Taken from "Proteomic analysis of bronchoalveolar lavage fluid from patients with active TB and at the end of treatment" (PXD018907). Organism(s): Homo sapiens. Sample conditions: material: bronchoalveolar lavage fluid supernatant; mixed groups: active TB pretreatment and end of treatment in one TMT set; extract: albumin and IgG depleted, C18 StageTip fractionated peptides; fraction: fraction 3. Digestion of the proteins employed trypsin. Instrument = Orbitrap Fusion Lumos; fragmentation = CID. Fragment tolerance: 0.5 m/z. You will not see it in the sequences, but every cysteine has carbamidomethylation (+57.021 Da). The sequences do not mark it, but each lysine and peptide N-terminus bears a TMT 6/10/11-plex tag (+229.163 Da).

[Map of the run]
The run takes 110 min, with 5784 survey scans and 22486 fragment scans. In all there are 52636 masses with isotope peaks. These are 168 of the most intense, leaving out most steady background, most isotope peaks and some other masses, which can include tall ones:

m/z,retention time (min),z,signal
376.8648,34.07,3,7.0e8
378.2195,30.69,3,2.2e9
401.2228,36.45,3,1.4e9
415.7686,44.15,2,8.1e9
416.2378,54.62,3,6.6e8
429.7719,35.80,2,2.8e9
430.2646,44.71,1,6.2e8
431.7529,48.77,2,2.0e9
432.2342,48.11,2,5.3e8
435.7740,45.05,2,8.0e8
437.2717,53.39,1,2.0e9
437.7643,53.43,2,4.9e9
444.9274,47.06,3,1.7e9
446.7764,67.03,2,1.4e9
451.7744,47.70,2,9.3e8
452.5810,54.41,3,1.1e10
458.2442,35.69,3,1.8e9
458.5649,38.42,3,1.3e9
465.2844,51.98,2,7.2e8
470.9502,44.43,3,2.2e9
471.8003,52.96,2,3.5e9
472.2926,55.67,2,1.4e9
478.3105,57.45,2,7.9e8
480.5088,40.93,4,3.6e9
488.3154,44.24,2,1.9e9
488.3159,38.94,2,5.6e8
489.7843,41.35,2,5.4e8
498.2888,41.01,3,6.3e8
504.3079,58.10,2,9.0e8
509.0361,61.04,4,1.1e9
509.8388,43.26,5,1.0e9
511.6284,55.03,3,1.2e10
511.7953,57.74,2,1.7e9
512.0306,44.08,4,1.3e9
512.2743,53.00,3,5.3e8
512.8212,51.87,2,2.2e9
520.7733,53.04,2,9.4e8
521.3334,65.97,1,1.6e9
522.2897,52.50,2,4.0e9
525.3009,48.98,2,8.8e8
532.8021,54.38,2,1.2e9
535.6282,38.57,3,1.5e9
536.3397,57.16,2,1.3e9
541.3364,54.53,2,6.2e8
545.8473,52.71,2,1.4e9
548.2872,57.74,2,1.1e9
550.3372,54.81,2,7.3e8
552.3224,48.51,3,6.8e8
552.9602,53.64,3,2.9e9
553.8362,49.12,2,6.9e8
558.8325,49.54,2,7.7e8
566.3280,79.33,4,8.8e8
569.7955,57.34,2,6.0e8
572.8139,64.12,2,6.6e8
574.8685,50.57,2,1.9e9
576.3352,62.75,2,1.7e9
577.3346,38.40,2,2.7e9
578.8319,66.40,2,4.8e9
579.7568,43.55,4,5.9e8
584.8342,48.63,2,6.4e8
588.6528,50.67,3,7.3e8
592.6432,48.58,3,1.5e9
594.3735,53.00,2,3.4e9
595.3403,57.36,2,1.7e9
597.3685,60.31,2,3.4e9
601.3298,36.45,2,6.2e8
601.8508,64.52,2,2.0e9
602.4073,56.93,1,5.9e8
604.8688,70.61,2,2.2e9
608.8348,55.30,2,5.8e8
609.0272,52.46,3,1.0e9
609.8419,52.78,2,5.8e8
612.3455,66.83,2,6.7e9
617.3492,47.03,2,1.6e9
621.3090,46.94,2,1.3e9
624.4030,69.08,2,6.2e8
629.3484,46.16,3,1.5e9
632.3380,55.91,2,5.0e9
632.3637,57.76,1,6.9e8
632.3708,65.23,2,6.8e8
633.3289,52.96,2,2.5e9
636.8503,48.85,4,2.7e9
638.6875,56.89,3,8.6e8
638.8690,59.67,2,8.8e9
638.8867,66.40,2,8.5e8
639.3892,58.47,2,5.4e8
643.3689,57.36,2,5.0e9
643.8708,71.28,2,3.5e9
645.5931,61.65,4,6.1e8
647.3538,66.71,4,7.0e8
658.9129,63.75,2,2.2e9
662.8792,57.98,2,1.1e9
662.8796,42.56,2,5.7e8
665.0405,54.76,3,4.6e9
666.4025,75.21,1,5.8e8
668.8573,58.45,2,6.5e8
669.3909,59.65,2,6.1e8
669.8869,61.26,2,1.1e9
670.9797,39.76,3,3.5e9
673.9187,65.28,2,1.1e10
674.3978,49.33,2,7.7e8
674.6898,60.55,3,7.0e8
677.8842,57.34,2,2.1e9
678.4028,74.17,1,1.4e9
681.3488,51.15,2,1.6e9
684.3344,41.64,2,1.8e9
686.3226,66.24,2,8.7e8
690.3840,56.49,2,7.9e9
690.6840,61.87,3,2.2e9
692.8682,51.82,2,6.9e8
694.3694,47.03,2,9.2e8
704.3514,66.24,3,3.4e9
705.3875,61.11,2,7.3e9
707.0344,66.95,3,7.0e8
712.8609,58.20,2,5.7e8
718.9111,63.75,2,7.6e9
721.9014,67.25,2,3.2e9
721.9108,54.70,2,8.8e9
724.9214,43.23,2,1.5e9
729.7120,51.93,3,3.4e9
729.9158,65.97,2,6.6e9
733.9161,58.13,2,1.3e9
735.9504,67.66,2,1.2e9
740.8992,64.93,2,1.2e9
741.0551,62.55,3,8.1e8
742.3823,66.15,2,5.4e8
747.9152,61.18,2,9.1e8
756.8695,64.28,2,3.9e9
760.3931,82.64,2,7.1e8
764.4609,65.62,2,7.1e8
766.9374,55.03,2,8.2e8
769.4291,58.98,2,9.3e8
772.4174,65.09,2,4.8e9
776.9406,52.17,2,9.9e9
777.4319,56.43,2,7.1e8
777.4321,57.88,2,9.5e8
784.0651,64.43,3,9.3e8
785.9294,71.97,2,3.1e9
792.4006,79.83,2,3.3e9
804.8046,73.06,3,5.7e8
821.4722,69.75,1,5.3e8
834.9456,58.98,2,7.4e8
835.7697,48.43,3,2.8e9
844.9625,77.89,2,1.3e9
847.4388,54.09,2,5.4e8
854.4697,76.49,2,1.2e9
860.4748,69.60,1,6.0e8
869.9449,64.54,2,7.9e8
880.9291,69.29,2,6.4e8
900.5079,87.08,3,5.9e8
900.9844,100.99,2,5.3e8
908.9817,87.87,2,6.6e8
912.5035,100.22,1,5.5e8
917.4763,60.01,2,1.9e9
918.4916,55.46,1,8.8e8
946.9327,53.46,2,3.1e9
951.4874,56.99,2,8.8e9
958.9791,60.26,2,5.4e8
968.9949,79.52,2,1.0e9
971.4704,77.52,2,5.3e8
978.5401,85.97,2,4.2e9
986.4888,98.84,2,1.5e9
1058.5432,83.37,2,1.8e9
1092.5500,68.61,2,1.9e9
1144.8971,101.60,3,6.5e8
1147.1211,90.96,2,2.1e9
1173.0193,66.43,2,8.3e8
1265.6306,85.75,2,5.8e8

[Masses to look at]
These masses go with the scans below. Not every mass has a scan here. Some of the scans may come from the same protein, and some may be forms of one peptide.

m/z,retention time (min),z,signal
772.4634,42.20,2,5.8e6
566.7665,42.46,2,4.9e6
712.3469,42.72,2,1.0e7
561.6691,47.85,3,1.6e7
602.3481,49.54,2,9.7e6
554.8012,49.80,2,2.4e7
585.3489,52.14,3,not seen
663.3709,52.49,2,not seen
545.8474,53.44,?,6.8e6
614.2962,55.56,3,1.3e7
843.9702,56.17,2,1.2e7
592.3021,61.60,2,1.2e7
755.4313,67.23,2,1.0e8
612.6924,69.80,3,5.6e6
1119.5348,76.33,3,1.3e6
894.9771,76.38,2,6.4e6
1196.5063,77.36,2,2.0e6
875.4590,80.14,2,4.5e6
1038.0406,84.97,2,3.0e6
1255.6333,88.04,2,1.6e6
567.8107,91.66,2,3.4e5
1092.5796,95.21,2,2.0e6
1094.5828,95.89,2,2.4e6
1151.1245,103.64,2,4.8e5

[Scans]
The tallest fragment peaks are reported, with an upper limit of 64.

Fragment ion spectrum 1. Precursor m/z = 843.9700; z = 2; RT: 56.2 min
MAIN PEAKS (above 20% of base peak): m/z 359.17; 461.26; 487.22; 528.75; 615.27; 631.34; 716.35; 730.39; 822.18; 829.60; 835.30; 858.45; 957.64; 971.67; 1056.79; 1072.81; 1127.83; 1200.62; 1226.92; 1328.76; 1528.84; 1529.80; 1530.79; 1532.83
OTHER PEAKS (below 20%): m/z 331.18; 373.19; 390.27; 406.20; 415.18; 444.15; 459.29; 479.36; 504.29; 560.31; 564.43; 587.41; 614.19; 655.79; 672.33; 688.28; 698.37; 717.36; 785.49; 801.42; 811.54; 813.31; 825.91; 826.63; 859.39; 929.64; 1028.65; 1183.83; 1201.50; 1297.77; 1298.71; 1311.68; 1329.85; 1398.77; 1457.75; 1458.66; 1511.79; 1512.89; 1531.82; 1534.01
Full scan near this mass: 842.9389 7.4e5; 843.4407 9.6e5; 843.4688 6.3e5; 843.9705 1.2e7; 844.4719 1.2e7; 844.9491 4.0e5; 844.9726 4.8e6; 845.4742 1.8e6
Ions assigned:
ion	m/z
y4	390.27
y5	461.26
y6	560.31
y7	631.34
y8	730.39
y9	858.45
y10	971.67
y11	1072.81
y12	1200.62
y13	1328.76
b1	359.17
b2	487.22
b3	615.27
b4	716.35
b5	829.60
b6	957.64
b7	1056.79
b8	1127.83
b9	1226.92
b10	1297.77
b11	1398.77
b13	1512.89
y4-NH3	373.19
y5-NH3	444.15
y13-NH3	1311.68
y13-H2O^2+	655.79
b4-H2O	698.37
b5-H2O	811.54
a1	331.18
a2	459.29
a3	587.41
a4	688.28
a5	801.42
a6	929.64
a7	1028.65
precursor-H2O^2+	835.30
b4 M+1	717.36
y9 M+1	859.39
y12 M+1	1201.50
b10 M+1	1298.71
y13 M+1	1329.85
Possible identities:
1. EQQTLQVAVATGGR (prob. 99%)

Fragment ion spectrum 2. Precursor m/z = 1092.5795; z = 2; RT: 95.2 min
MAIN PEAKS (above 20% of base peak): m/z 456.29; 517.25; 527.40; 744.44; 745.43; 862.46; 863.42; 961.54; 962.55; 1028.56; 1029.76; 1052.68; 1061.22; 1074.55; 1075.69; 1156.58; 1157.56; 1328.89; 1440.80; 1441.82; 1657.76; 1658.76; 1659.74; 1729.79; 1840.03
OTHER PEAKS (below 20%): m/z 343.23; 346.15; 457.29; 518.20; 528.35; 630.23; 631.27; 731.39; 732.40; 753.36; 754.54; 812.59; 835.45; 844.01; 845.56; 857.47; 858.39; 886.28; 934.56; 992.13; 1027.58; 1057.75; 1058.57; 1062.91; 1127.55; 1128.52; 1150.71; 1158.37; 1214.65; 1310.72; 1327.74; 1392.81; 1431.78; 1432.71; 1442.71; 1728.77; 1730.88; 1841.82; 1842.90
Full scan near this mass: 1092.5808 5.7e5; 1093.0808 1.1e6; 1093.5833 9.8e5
Ions assigned:
ion	m/z
y4	346.15
y8	744.44
y9	857.47
y11	1057.75
y12	1156.58
y14	1431.78
y16	1657.76
y17	1728.77
y18	1841.82
b1	343.23
b2	456.29
b3	527.40
b5	753.36
b7	1028.56
b8	1127.55
b9	1214.65
b10	1327.74
b11	1440.80
y7-NH3	630.23
b2 M+1	457.29
b3 M+1	528.35
y8 M+1	745.43
y9 M+1	858.39
y11 M+1	1058.57
Possible identities:
1. LLAPECDVSLIPSVDGGGR (prob. 99%)

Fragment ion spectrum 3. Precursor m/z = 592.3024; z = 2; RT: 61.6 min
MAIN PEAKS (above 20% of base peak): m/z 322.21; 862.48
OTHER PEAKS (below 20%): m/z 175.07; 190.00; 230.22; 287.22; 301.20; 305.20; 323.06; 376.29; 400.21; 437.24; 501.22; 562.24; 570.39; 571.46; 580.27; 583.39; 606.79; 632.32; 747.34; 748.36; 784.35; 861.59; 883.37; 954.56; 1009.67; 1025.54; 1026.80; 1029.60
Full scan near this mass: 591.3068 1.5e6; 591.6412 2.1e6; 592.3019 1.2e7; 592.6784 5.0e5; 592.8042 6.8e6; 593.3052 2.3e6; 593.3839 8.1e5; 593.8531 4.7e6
Ions assigned:
ion	m/z
y1	175.07
y2	322.21
y3	437.24
y7	883.37
b1	301.20
b2	400.21
b4	632.32
b5	747.34
b6	862.48
y2-NH3	305.20
precursor-H2O^2+	583.39
b5 M+1	748.36
Possible identities:
1. AVTMDDFR (prob. 99%)

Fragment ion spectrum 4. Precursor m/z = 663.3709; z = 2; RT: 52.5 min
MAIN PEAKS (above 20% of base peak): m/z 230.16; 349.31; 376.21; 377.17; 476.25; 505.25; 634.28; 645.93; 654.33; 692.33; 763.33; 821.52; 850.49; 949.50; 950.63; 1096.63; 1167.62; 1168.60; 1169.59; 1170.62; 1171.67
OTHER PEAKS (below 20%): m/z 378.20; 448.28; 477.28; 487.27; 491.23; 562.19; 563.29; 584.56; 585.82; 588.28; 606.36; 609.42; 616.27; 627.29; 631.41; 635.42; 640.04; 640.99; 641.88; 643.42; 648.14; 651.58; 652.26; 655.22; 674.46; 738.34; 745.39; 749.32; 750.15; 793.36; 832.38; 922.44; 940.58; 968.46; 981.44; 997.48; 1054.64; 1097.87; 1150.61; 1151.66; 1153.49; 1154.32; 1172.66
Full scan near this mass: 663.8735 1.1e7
Ions assigned:
ion	m/z
y1	376.21
y2	505.25
y3	634.28
y4	763.33
y5	850.49
y6	949.50
b1	377.17
b2	476.25
b3	563.29
b4	692.33
b5	821.52
y2-H2O	487.27
y3-H2O	616.27
y4-H2O	745.39
y5-H2O	832.38
b4-H2O	674.46
a1	349.31
a2	448.28
a5	793.36
a6	922.44
precursor-H2O^2+	654.33
b1 M+1	378.20
b2 M+1	477.28
y3 M+1	635.42
y6 M+1	950.63
Possible identities:
1. FVSEEEK (prob. 99%)

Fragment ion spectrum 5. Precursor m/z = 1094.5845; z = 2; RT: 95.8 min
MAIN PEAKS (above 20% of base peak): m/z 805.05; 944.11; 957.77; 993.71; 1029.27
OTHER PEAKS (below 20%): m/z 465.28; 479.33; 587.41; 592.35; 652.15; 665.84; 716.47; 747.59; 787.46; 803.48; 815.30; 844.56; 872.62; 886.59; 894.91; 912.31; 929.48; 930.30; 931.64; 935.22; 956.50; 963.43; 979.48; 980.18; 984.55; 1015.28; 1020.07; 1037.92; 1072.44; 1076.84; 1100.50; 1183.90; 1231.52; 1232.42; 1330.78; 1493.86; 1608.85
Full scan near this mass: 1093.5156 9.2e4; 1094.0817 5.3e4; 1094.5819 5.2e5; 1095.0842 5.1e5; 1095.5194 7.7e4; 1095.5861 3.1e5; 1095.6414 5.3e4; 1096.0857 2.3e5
Ions assigned:
ion	m/z
y10	1231.52
b1	587.41
b2	716.47
b3	787.46
b4	844.56
b5	957.77
b7	1183.90
b7^2+	592.35
b8	1330.78
b9	1493.86
b9^2+	747.59
b10	1608.85
b10^2+	805.05
b11^2+	886.59
b12^2+	944.11
b13^2+	993.71
b14^2+	1029.27
a5	929.48
y10 M+1	1232.42
Possible identities:
1. KEAGIPEFYDYDVAL (prob. 99%)

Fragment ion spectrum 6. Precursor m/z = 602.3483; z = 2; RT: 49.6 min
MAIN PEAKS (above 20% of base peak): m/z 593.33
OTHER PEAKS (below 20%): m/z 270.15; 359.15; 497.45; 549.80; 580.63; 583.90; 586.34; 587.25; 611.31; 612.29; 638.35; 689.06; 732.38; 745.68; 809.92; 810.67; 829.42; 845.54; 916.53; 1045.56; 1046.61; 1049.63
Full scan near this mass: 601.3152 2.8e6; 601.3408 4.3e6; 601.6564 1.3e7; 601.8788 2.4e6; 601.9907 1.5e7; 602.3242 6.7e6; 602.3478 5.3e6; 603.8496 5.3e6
Ions assigned:
ion	m/z
y9	845.54
b1	359.15
b7	829.42
y2-H2O	270.15
y6-H2O	586.34
y6-NH3	587.25
precursor-H2O^2+	593.33
Possible identities:
1. ELGATGASLR (prob. 80%)
2. other (prob. 20%)

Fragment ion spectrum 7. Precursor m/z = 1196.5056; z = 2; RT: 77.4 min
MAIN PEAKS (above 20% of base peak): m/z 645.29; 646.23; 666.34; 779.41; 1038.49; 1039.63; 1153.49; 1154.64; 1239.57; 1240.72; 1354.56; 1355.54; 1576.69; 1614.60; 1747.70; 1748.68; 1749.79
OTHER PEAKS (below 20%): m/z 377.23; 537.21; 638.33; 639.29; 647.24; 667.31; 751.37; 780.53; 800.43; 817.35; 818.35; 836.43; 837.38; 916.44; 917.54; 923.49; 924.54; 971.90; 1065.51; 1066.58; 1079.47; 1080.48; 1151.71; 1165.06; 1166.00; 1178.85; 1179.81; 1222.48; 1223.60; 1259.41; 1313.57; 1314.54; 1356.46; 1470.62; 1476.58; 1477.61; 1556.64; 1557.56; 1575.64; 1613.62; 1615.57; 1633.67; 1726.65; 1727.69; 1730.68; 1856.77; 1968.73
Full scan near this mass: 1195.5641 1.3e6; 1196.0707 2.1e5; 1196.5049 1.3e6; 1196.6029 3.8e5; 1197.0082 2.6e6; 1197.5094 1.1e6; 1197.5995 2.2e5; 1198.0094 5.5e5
Ions assigned:
ion	m/z
y5	645.29
y7	817.35
y8	916.44
y9	1079.47
y10	1239.57
y11	1354.56
y13	1556.64
y14	1613.62
y15	1726.65
b1	377.23
b2	537.21
b3	666.34
b4	779.41
b5	836.43
b6	923.49
b7	1038.49
b8	1153.49
b9	1313.57
b10	1476.58
b11	1575.64
b13	1747.70
y7-NH3	800.43
y10-NH3	1222.48
b11-H2O	1557.56
b12-H2O	1614.60
b13-NH3	1730.68
a3	638.33
a4	751.37
y5 M+1	646.23
b3 M+1	667.31
b4 M+1	780.53
b5 M+1	837.38
y8 M+1	917.54
b6 M+1	924.54
y9 M+1	1080.48
b9 M+1	1314.54
b12-H2O M+1	1615.57
Possible identities:
1. FCEIGSDDCYVGDGYSYR (prob. 99%)

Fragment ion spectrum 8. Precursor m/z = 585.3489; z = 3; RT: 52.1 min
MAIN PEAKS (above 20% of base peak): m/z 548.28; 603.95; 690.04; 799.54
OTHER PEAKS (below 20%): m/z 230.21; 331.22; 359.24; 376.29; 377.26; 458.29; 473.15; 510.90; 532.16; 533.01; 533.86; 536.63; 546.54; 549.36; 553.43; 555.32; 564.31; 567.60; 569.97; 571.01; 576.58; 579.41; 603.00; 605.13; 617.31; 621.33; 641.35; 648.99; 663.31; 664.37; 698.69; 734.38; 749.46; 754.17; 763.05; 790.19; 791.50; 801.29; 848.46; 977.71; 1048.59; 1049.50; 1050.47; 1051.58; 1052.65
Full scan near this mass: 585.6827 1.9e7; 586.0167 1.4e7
Ions assigned:
ion	m/z
y1	376.29
y3	548.28
y4	663.31
y5^2+	510.90
y6^2+	567.60
y7^2+	648.99
y8^2+	698.69
b2	458.29
b3	621.33
b4	734.38
b5^2+	546.54
b6^2+	603.95
b8^2+	690.04
a1	331.22
precursor-H2O^3+	579.41
y1 M+1	377.26
y3 M+1	549.36
y4 M+1	664.37
Possible identities:
1. EVYIKN[Deamidated]GDK (prob. 98%)

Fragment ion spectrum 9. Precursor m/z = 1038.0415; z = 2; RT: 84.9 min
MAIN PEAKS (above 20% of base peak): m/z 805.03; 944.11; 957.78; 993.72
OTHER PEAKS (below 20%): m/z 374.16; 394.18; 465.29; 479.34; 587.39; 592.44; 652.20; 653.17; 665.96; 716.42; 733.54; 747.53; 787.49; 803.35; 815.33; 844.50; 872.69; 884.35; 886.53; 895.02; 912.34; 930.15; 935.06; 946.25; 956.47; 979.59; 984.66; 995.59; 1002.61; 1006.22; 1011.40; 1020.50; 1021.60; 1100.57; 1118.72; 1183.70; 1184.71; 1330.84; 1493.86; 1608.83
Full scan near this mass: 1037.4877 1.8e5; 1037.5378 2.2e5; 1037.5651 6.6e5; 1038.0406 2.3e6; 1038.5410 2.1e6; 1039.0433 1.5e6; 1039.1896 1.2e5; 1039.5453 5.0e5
Against scan 5, the neutral mass is about 113.09 Da lighter. Recurring here: scan 5's b7^2+, b8, b9, b9^2+, b10^2+, b11^2+, b12^2+ and b13^2+. Moved by the same mass: scan 5's y10 to 1118.72 (y9 here).
Ions assigned:
ion	m/z
y9	1118.72
b2	716.42
b3	787.49
b4	844.50
b5	957.78
b7	1183.70
b7^2+	592.44
b8	1330.84
b8^2+	665.96
b9	1493.86
b9^2+	747.53
b10^2+	805.03
b11^2+	886.53
b12^2+	944.11
b13^2+	993.72
b12-H2O^2+	935.06
b7 M+1	1184.71
Possible identities:
1. KEAGIPEFYDYDVA (prob. 99%)

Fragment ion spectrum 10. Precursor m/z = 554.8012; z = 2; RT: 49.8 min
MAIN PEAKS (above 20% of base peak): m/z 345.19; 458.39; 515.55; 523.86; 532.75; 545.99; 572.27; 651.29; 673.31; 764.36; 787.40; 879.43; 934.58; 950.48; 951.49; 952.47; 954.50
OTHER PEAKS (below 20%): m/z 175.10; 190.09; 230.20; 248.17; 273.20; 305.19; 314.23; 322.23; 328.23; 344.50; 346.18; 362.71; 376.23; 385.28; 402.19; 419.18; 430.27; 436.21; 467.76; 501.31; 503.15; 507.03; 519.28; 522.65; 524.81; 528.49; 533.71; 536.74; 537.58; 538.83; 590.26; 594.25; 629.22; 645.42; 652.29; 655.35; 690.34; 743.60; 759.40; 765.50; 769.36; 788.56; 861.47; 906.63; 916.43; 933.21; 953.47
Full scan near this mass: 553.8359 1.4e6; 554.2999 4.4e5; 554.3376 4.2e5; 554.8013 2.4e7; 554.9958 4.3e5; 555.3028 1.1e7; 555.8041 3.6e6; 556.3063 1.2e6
Ions assigned:
ion	m/z
y1	175.10
y2	322.23
y3	436.21
y5	594.25
y6	651.29
y7	764.36
b1	345.19
b2	458.39
b4	572.27
b5	673.31
b6	787.40
b7	934.58
y2-NH3	305.19
y3-NH3	419.18
y4-H2O	519.28
b5-H2O	655.35
b6-H2O	769.36
b7-H2O	916.43
a2	430.27
a5	645.42
a6	759.40
precursor-H2O^2+	545.99
y6 M+1	652.29
y7 M+1	765.50
b6 M+1	788.56
Possible identities:
1. DLGGTNFR (prob. 99%)

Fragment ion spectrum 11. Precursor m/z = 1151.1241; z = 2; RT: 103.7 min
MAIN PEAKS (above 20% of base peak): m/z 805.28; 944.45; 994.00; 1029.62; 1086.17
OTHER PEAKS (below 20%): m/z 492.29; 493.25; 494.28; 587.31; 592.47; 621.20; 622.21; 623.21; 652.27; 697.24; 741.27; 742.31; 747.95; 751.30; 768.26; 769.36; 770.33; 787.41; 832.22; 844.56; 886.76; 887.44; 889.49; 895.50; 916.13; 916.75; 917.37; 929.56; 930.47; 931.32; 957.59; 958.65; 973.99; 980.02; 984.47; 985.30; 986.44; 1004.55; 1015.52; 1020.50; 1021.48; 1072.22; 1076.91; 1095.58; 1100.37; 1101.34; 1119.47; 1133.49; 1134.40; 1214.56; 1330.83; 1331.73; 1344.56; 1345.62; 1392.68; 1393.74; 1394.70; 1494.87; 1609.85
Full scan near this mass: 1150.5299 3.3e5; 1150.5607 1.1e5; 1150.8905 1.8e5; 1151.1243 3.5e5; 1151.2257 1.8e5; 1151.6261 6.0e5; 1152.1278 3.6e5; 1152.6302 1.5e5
Against scan 5, this peptide measures about 113.08 Da heavier. The peaks in common include scan 5's b4, b5, b10^2+, b12^2+ and b13^2+. Moved by the same mass: scan 5's y10 to 1344.56 (y11 here).
Ions assigned:
ion	m/z
y11	1344.56
b4	844.56
b5	957.59
b10^2+	805.28
b12^2+	944.45
b13^2+	994.00
b3-H2O	769.36
b3-NH3	770.33
a5	929.56
b5 M+1	958.65
Possible identities:
1. KEAGIPEFYDYDVALI (prob. 99%)

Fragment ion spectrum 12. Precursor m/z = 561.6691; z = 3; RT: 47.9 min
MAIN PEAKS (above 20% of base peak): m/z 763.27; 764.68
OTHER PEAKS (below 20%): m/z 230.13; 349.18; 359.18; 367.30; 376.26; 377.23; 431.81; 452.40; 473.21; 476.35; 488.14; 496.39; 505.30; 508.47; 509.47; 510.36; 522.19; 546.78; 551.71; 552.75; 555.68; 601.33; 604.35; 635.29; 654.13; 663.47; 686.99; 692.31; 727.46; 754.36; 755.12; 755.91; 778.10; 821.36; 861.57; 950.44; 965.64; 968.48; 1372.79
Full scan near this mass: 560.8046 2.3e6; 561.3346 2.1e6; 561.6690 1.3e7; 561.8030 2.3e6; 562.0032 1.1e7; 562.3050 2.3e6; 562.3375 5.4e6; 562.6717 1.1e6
Compared with scan 4, the neutral mass is about 357.26 Da heavier. The peaks in common include that scan's b1, b2, b4, b5 and y1.
Ions assigned:
ion	m/z
y1	376.26
y2^2+	367.30
y3^2+	431.81
y4^2+	496.39
y6^2+	604.35
y7^2+	654.13
b1	377.23
b2	476.35
b4	692.31
b5	821.36
b6	950.44
a1	349.18
precursor-H2O^3+	555.68
Possible identities:
1. FVSEEEKK (prob. 99%)

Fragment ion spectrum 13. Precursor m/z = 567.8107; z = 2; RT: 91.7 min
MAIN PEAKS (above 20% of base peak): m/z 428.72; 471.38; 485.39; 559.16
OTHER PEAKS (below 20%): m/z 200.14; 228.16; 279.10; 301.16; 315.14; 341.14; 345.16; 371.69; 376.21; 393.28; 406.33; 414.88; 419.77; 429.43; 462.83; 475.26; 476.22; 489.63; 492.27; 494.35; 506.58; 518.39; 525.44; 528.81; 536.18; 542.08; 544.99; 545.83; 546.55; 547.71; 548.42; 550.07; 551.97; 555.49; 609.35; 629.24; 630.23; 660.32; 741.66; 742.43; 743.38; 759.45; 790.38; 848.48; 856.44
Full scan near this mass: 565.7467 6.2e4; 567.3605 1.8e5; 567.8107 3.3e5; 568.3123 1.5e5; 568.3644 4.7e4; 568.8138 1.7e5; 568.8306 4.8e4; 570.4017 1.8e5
Ions assigned:
ion	m/z
b1	345.16
b3	629.24
b4	742.43
b4^2+	371.69
b5	856.44
b5^2+	428.72
b6^2+	485.39
y3-NH3	376.21
b3 M+1	630.23
b4 M+1	743.38
Possible identities:
1. DFHINLF (prob. 99%)

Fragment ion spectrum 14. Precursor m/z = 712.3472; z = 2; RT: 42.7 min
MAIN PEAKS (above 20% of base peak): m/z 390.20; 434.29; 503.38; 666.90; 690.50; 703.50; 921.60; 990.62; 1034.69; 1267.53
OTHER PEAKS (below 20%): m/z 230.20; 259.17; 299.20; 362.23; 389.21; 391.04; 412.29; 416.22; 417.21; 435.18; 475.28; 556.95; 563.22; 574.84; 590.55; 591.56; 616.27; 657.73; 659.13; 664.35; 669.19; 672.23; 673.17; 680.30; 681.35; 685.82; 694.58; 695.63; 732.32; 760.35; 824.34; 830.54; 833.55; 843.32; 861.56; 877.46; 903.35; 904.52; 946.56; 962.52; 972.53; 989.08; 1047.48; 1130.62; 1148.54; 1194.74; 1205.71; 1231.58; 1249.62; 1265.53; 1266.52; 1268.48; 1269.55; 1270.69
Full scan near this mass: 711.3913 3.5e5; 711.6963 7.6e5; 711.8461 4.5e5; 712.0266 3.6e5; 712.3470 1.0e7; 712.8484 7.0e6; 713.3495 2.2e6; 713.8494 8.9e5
Ions assigned:
ion	m/z
y4	434.29
y5	563.22
y6	664.35
y7	824.34
y8	921.60
y9	1034.69
b1	390.20
b2	503.38
b4	760.35
b5	861.56
b6	990.62
b7	1047.48
b8	1148.54
b9	1249.62
y2-NH3	259.17
y4-H2O	416.22
y4-NH3	417.21
y8-H2O	903.35
y8-NH3	904.52
b6-H2O	972.53
b8-H2O	1130.62
b9-H2O	1231.58
a1	362.23
a2	475.28
a5	833.55
a6	962.52
precursor-H2O^2+	703.50
b1 M+1	391.04
y4 M+1	435.18
Possible identities:
1. CLPCTEGTTR (prob. 99%)

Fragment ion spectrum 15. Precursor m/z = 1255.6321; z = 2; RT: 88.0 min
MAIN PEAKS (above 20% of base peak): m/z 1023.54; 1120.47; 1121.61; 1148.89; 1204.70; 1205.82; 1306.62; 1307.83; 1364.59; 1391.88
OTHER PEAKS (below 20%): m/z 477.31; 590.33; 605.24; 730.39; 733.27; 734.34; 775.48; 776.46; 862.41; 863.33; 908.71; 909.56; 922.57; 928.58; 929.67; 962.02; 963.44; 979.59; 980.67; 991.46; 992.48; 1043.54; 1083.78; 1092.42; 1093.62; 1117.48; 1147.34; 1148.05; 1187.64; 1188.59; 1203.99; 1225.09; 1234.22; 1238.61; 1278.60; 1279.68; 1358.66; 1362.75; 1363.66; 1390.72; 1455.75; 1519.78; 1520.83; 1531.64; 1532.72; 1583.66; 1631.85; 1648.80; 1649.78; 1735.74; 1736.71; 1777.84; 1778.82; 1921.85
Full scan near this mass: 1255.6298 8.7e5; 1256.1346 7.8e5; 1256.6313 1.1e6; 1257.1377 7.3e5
Ions assigned:
ion	m/z
y2	477.31
y3	590.33
y5	775.48
y6	922.57
y7	979.59
y9	1204.70
y10	1390.72
y11	1519.78
y12	1648.80
y13	1777.84
y16^2+	1083.78
b3	605.24
b4	733.27
b5	862.41
b6	991.46
b7	1120.47
b8	1306.62
b10	1531.64
b12	1735.74
y9-NH3	1187.64
y12-NH3	1631.85
a6	963.44
a7	1092.42
a8	1278.60
b4 M+1	734.34
y5 M+1	776.46
b5 M+1	863.33
y7 M+1	980.67
b6 M+1	992.48
y9-NH3 M+1	1188.59
Possible identities:
1. DPYQEEEWPQGFGQLTK (prob. 99%)

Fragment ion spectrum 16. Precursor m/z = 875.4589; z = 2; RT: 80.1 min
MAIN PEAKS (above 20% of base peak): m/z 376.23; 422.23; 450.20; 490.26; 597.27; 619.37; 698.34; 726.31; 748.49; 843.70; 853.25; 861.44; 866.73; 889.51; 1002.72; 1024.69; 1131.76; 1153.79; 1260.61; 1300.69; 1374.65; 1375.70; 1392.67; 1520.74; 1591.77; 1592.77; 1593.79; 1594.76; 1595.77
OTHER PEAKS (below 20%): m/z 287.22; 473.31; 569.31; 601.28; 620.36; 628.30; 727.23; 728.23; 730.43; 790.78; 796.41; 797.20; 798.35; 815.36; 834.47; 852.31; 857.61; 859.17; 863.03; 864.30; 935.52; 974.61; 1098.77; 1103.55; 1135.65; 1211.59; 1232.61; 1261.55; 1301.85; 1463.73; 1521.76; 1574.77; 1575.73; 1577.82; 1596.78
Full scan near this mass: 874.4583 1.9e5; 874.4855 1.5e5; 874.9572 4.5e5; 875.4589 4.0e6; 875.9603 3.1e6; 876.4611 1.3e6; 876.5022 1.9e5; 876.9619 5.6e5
Ions assigned:
ion	m/z
y1	376.23
y2	490.26
y3	619.37
y4	748.49
y5	861.44
y6	1024.69
y7	1153.79
y8	1300.69
y9	1463.73
b1	287.22
b2	450.20
b3	597.27
b4	726.31
b5	889.51
b6	1002.72
b7	1131.76
b8	1260.61
b9	1374.65
y2-NH3	473.31
y3-H2O	601.28
y4-H2O	730.43
y7-H2O	1135.65
a2	422.23
a3	569.31
a4	698.34
a6	974.61
a7	1103.55
a8	1232.61
precursor-H2O^2+	866.73
y3 M+1	620.36
b4 M+1	727.23
b8 M+1	1261.55
y8 M+1	1301.85
b9 M+1	1375.70
Possible identities:
1. GYFEYIEENK (prob. 99%)

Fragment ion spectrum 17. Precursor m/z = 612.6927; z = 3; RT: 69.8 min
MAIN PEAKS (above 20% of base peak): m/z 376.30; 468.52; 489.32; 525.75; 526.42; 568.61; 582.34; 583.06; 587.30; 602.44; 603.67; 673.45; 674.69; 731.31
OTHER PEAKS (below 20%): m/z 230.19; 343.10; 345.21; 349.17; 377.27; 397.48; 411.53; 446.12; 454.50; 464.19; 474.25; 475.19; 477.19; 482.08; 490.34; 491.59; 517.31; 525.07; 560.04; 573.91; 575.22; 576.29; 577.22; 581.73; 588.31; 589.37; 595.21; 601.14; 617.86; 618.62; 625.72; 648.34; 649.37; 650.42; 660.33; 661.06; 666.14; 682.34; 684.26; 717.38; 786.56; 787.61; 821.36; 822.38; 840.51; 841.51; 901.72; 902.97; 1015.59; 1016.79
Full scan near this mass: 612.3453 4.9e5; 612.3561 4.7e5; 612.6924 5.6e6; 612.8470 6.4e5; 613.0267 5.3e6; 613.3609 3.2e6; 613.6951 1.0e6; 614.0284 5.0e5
Ions assigned:
ion	m/z
y1	376.30
y2	489.32
y3	602.44
y4	673.45
y5	786.56
y6	901.72
y7	1015.59
b1	345.21
b2	474.25
b3	587.30
b4	684.26
b5	821.36
b6^2+	468.52
b7^2+	525.75
b8^2+	582.34
b9^2+	617.86
b10^2+	674.69
b11^2+	731.31
y1 M+1	377.27
b2 M+1	475.19
y2 M+1	490.34
b3 M+1	588.31
y5 M+1	787.61
Possible identities:
1. DEIPHNDIALLK (prob. 99%)

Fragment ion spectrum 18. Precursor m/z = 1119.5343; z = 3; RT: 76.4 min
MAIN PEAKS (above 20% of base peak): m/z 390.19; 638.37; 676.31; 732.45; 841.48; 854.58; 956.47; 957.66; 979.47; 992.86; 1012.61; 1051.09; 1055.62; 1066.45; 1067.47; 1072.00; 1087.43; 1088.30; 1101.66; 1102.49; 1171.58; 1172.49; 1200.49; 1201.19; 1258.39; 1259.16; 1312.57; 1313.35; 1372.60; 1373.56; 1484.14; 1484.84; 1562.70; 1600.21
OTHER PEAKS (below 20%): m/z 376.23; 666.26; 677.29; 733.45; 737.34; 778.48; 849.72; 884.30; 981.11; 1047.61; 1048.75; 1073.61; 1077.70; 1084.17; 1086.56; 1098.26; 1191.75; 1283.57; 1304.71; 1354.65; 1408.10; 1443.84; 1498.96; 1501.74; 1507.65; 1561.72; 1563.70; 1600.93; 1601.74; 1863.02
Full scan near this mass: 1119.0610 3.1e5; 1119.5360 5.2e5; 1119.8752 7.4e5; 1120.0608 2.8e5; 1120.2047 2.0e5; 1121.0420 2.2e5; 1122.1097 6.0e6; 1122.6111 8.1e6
Ions assigned:
ion	m/z
y4	390.19
y8	732.45
y11	1047.61
y15	1373.56
y20^2+	979.47
y23^2+	1072.00
y25^2+	1201.19
y26^2+	1258.39
y28^2+	1372.60
y29^2+	1408.10
y30^2+	1443.84
y31^2+	1507.65
b6	841.48
b7	956.47
b13^2+	778.48
b17^2+	992.86
b24^2+	1313.35
b28^2+	1484.14
y12-H2O	1086.56
y12-NH3	1087.43
y8 M+1	733.45
b7 M+1	957.66
Possible identities:
1. LQAALDDEEAGGRPAMEPGN[Deamidated]GSLDLGGDSAGR (prob. 30%)
2. other (prob. 70%)

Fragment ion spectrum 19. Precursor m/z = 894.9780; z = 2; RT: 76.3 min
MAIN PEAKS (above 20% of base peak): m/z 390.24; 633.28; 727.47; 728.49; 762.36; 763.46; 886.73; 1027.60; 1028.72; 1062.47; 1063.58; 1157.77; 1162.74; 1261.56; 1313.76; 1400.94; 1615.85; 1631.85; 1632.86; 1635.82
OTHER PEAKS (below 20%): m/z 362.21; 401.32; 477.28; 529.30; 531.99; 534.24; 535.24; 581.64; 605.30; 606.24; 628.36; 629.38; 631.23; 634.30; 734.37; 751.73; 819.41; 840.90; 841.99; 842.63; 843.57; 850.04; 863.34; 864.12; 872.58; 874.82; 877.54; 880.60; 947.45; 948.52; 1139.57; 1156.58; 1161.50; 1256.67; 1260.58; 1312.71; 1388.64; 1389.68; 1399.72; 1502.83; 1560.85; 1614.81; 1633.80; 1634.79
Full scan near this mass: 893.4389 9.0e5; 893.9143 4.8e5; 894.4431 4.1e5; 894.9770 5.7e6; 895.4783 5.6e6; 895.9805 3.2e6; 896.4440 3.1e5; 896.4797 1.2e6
Ions assigned:
ion	m/z
y3	401.32
y4	529.30
y5	628.36
y6	727.47
y7	842.63
y9	1027.60
y10	1156.58
y12	1312.71
y13	1399.72
b1	390.24
b2	477.28
b3	534.24
b4	633.28
b5	762.36
b6	819.41
b7	947.45
b8	1062.47
b9	1161.50
b10	1260.58
b11	1388.64
b13	1614.81
y10-NH3	1139.57
a1	362.21
a4	605.30
a5	734.37
b3 M+1	535.24
b4 M+1	634.30
Possible identities:
1. CSGVEGQDVVQLLR (prob. 99%)

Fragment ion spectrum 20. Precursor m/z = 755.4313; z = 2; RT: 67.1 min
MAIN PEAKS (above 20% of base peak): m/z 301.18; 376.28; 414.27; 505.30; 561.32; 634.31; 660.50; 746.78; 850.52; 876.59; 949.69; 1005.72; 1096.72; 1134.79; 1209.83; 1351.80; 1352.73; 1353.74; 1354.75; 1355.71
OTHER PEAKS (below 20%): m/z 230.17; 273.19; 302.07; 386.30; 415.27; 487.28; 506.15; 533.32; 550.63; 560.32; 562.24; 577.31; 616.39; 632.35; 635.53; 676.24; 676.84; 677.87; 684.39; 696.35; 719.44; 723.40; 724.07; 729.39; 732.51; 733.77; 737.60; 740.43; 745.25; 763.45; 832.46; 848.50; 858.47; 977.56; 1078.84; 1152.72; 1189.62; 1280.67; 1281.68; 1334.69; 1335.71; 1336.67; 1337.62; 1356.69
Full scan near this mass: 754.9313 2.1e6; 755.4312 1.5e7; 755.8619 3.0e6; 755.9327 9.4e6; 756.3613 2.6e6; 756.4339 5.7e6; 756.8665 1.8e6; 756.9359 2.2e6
Compared with scan 4, the neutral mass is about 184.12 Da heavier. Recurring here: that scan's y1, y2, y3, y4, y5 and y6. Moved by the same mass: scan 4's b1 to 561.32 (b3 here), b2 to 660.50 (b4 here), b4 to 876.59 (b6 here), b5 to 1005.72 (b7 here).
Ions assigned:
ion	m/z
y1	376.28
y2	505.30
y3	634.31
y4	763.45
y5	850.52
y6	949.69
y7	1096.72
y8	1209.83
b1	301.18
b2	414.27
b3	561.32
b4	660.50
b6	876.59
b7	1005.72
b8	1134.79
y2-H2O	487.28
y3-H2O	616.39
y5-H2O	832.46
b5-H2O	729.39
b6-H2O	858.47
a1	273.19
a2	386.30
a3	533.32
a6	848.50
a7	977.56
precursor-H2O^2+	746.78
b2 M+1	415.27
y2 M+1	506.15
b3 M+1	562.24
Possible identities:
1. ALFVSEEEK (prob. 99%)

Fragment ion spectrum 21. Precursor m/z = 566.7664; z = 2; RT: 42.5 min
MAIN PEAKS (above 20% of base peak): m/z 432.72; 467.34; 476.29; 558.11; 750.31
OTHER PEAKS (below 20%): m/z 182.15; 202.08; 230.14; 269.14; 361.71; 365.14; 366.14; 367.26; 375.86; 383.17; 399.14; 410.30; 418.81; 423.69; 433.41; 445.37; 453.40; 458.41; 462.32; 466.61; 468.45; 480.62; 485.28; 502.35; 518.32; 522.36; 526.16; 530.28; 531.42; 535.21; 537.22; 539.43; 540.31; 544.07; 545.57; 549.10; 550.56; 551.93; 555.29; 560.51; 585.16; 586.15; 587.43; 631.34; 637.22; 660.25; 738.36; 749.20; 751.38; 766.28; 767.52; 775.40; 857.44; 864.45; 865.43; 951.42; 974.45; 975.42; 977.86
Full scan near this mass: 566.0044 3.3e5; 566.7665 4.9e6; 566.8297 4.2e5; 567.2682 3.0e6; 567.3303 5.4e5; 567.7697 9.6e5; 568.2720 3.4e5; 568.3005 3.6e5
Ions assigned:
ion	m/z
y1	182.15
y2	269.14
y3	383.17
y6	766.28
b1	367.26
b2	530.28
b3	587.43
b4	750.31
b5	864.45
b5^2+	432.72
b6	951.42
b6^2+	476.29
y3-H2O	365.14
b6-H2O^2+	467.34
a2	502.35
precursor-H2O^2+	558.11
b2 M+1	531.42
b4 M+1	751.38
b5 M+1	865.43
Possible identities:
1. HYGYNSY (prob. 98%)

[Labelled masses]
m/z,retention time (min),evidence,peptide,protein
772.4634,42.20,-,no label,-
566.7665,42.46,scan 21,HYGYNSY,CTSB
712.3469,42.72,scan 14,CLPCTEGTTR,CFB
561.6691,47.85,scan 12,FVSEEEKK,CFB
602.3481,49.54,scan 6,ELGATGASLR (uncertain),"HK3, if the peptide is right"
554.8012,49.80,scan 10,DLGGTNFR,HK3 (or a close relative)
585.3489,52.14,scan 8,EVYIKN[Deamidated]GDK,CFB
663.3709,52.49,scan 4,FVSEEEK,CFB
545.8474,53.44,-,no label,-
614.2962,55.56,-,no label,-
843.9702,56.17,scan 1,EQQTLQVAVATGGR,HK3
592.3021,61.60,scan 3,AVTMDDFR,VCP
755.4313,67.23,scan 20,ALFVSEEEK,CFB
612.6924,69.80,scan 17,DEIPHNDIALLK,HABP2
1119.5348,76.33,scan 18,LQAALDDEEAGGRPAMEPGN[Deamidated]GSLDLGGDSAGR (only a guess),"HNRNPU, if the peptide is right"
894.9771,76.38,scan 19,CSGVEGQDVVQLLR,HK3
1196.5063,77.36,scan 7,FCEIGSDDCYVGDGYSYR,HABP2
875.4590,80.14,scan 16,GYFEYIEENK,HNRNPU
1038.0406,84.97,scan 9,KEAGIPEFYDYDVA,CFB
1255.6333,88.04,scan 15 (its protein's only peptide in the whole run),DPYQEEEWPQGFGQLTK,ACP2 (rests on one peptide)
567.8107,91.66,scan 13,DFHINLF,CFB (or a close relative)
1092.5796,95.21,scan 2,LLAPECDVSLIPSVDGGGR,HK3
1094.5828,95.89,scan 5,KEAGIPEFYDYDVAL,CFB
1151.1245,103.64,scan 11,KEAGIPEFYDYDVALI,CFB

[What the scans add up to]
- Scans 1, 2, 10 and 19: 4 peptides of Hexokinase-3 (HK3, P52790). These scans cover residues 190-203, 415-428, 446-464 and 542-549 of its 923 residues. 1 of the peptides could also come from a close relative. Scan 6 may belong here too.
- Scans 4, 5, 8, 9, 11, 12, 13, 14 and 20: 9 peptides of Complement factor B (CFB, P00751). These scans cover residues 565-580, 596-605, 630-639, 644-652 and 740-746 of its 764 residues. 1 of the peptides could also come from a close relative.
- Scans 7 and 17: 2 peptides of Factor VII-activating protease (HABP2, Q14520). These scans cover residues 186-203 and 405-416 of its 560 residues.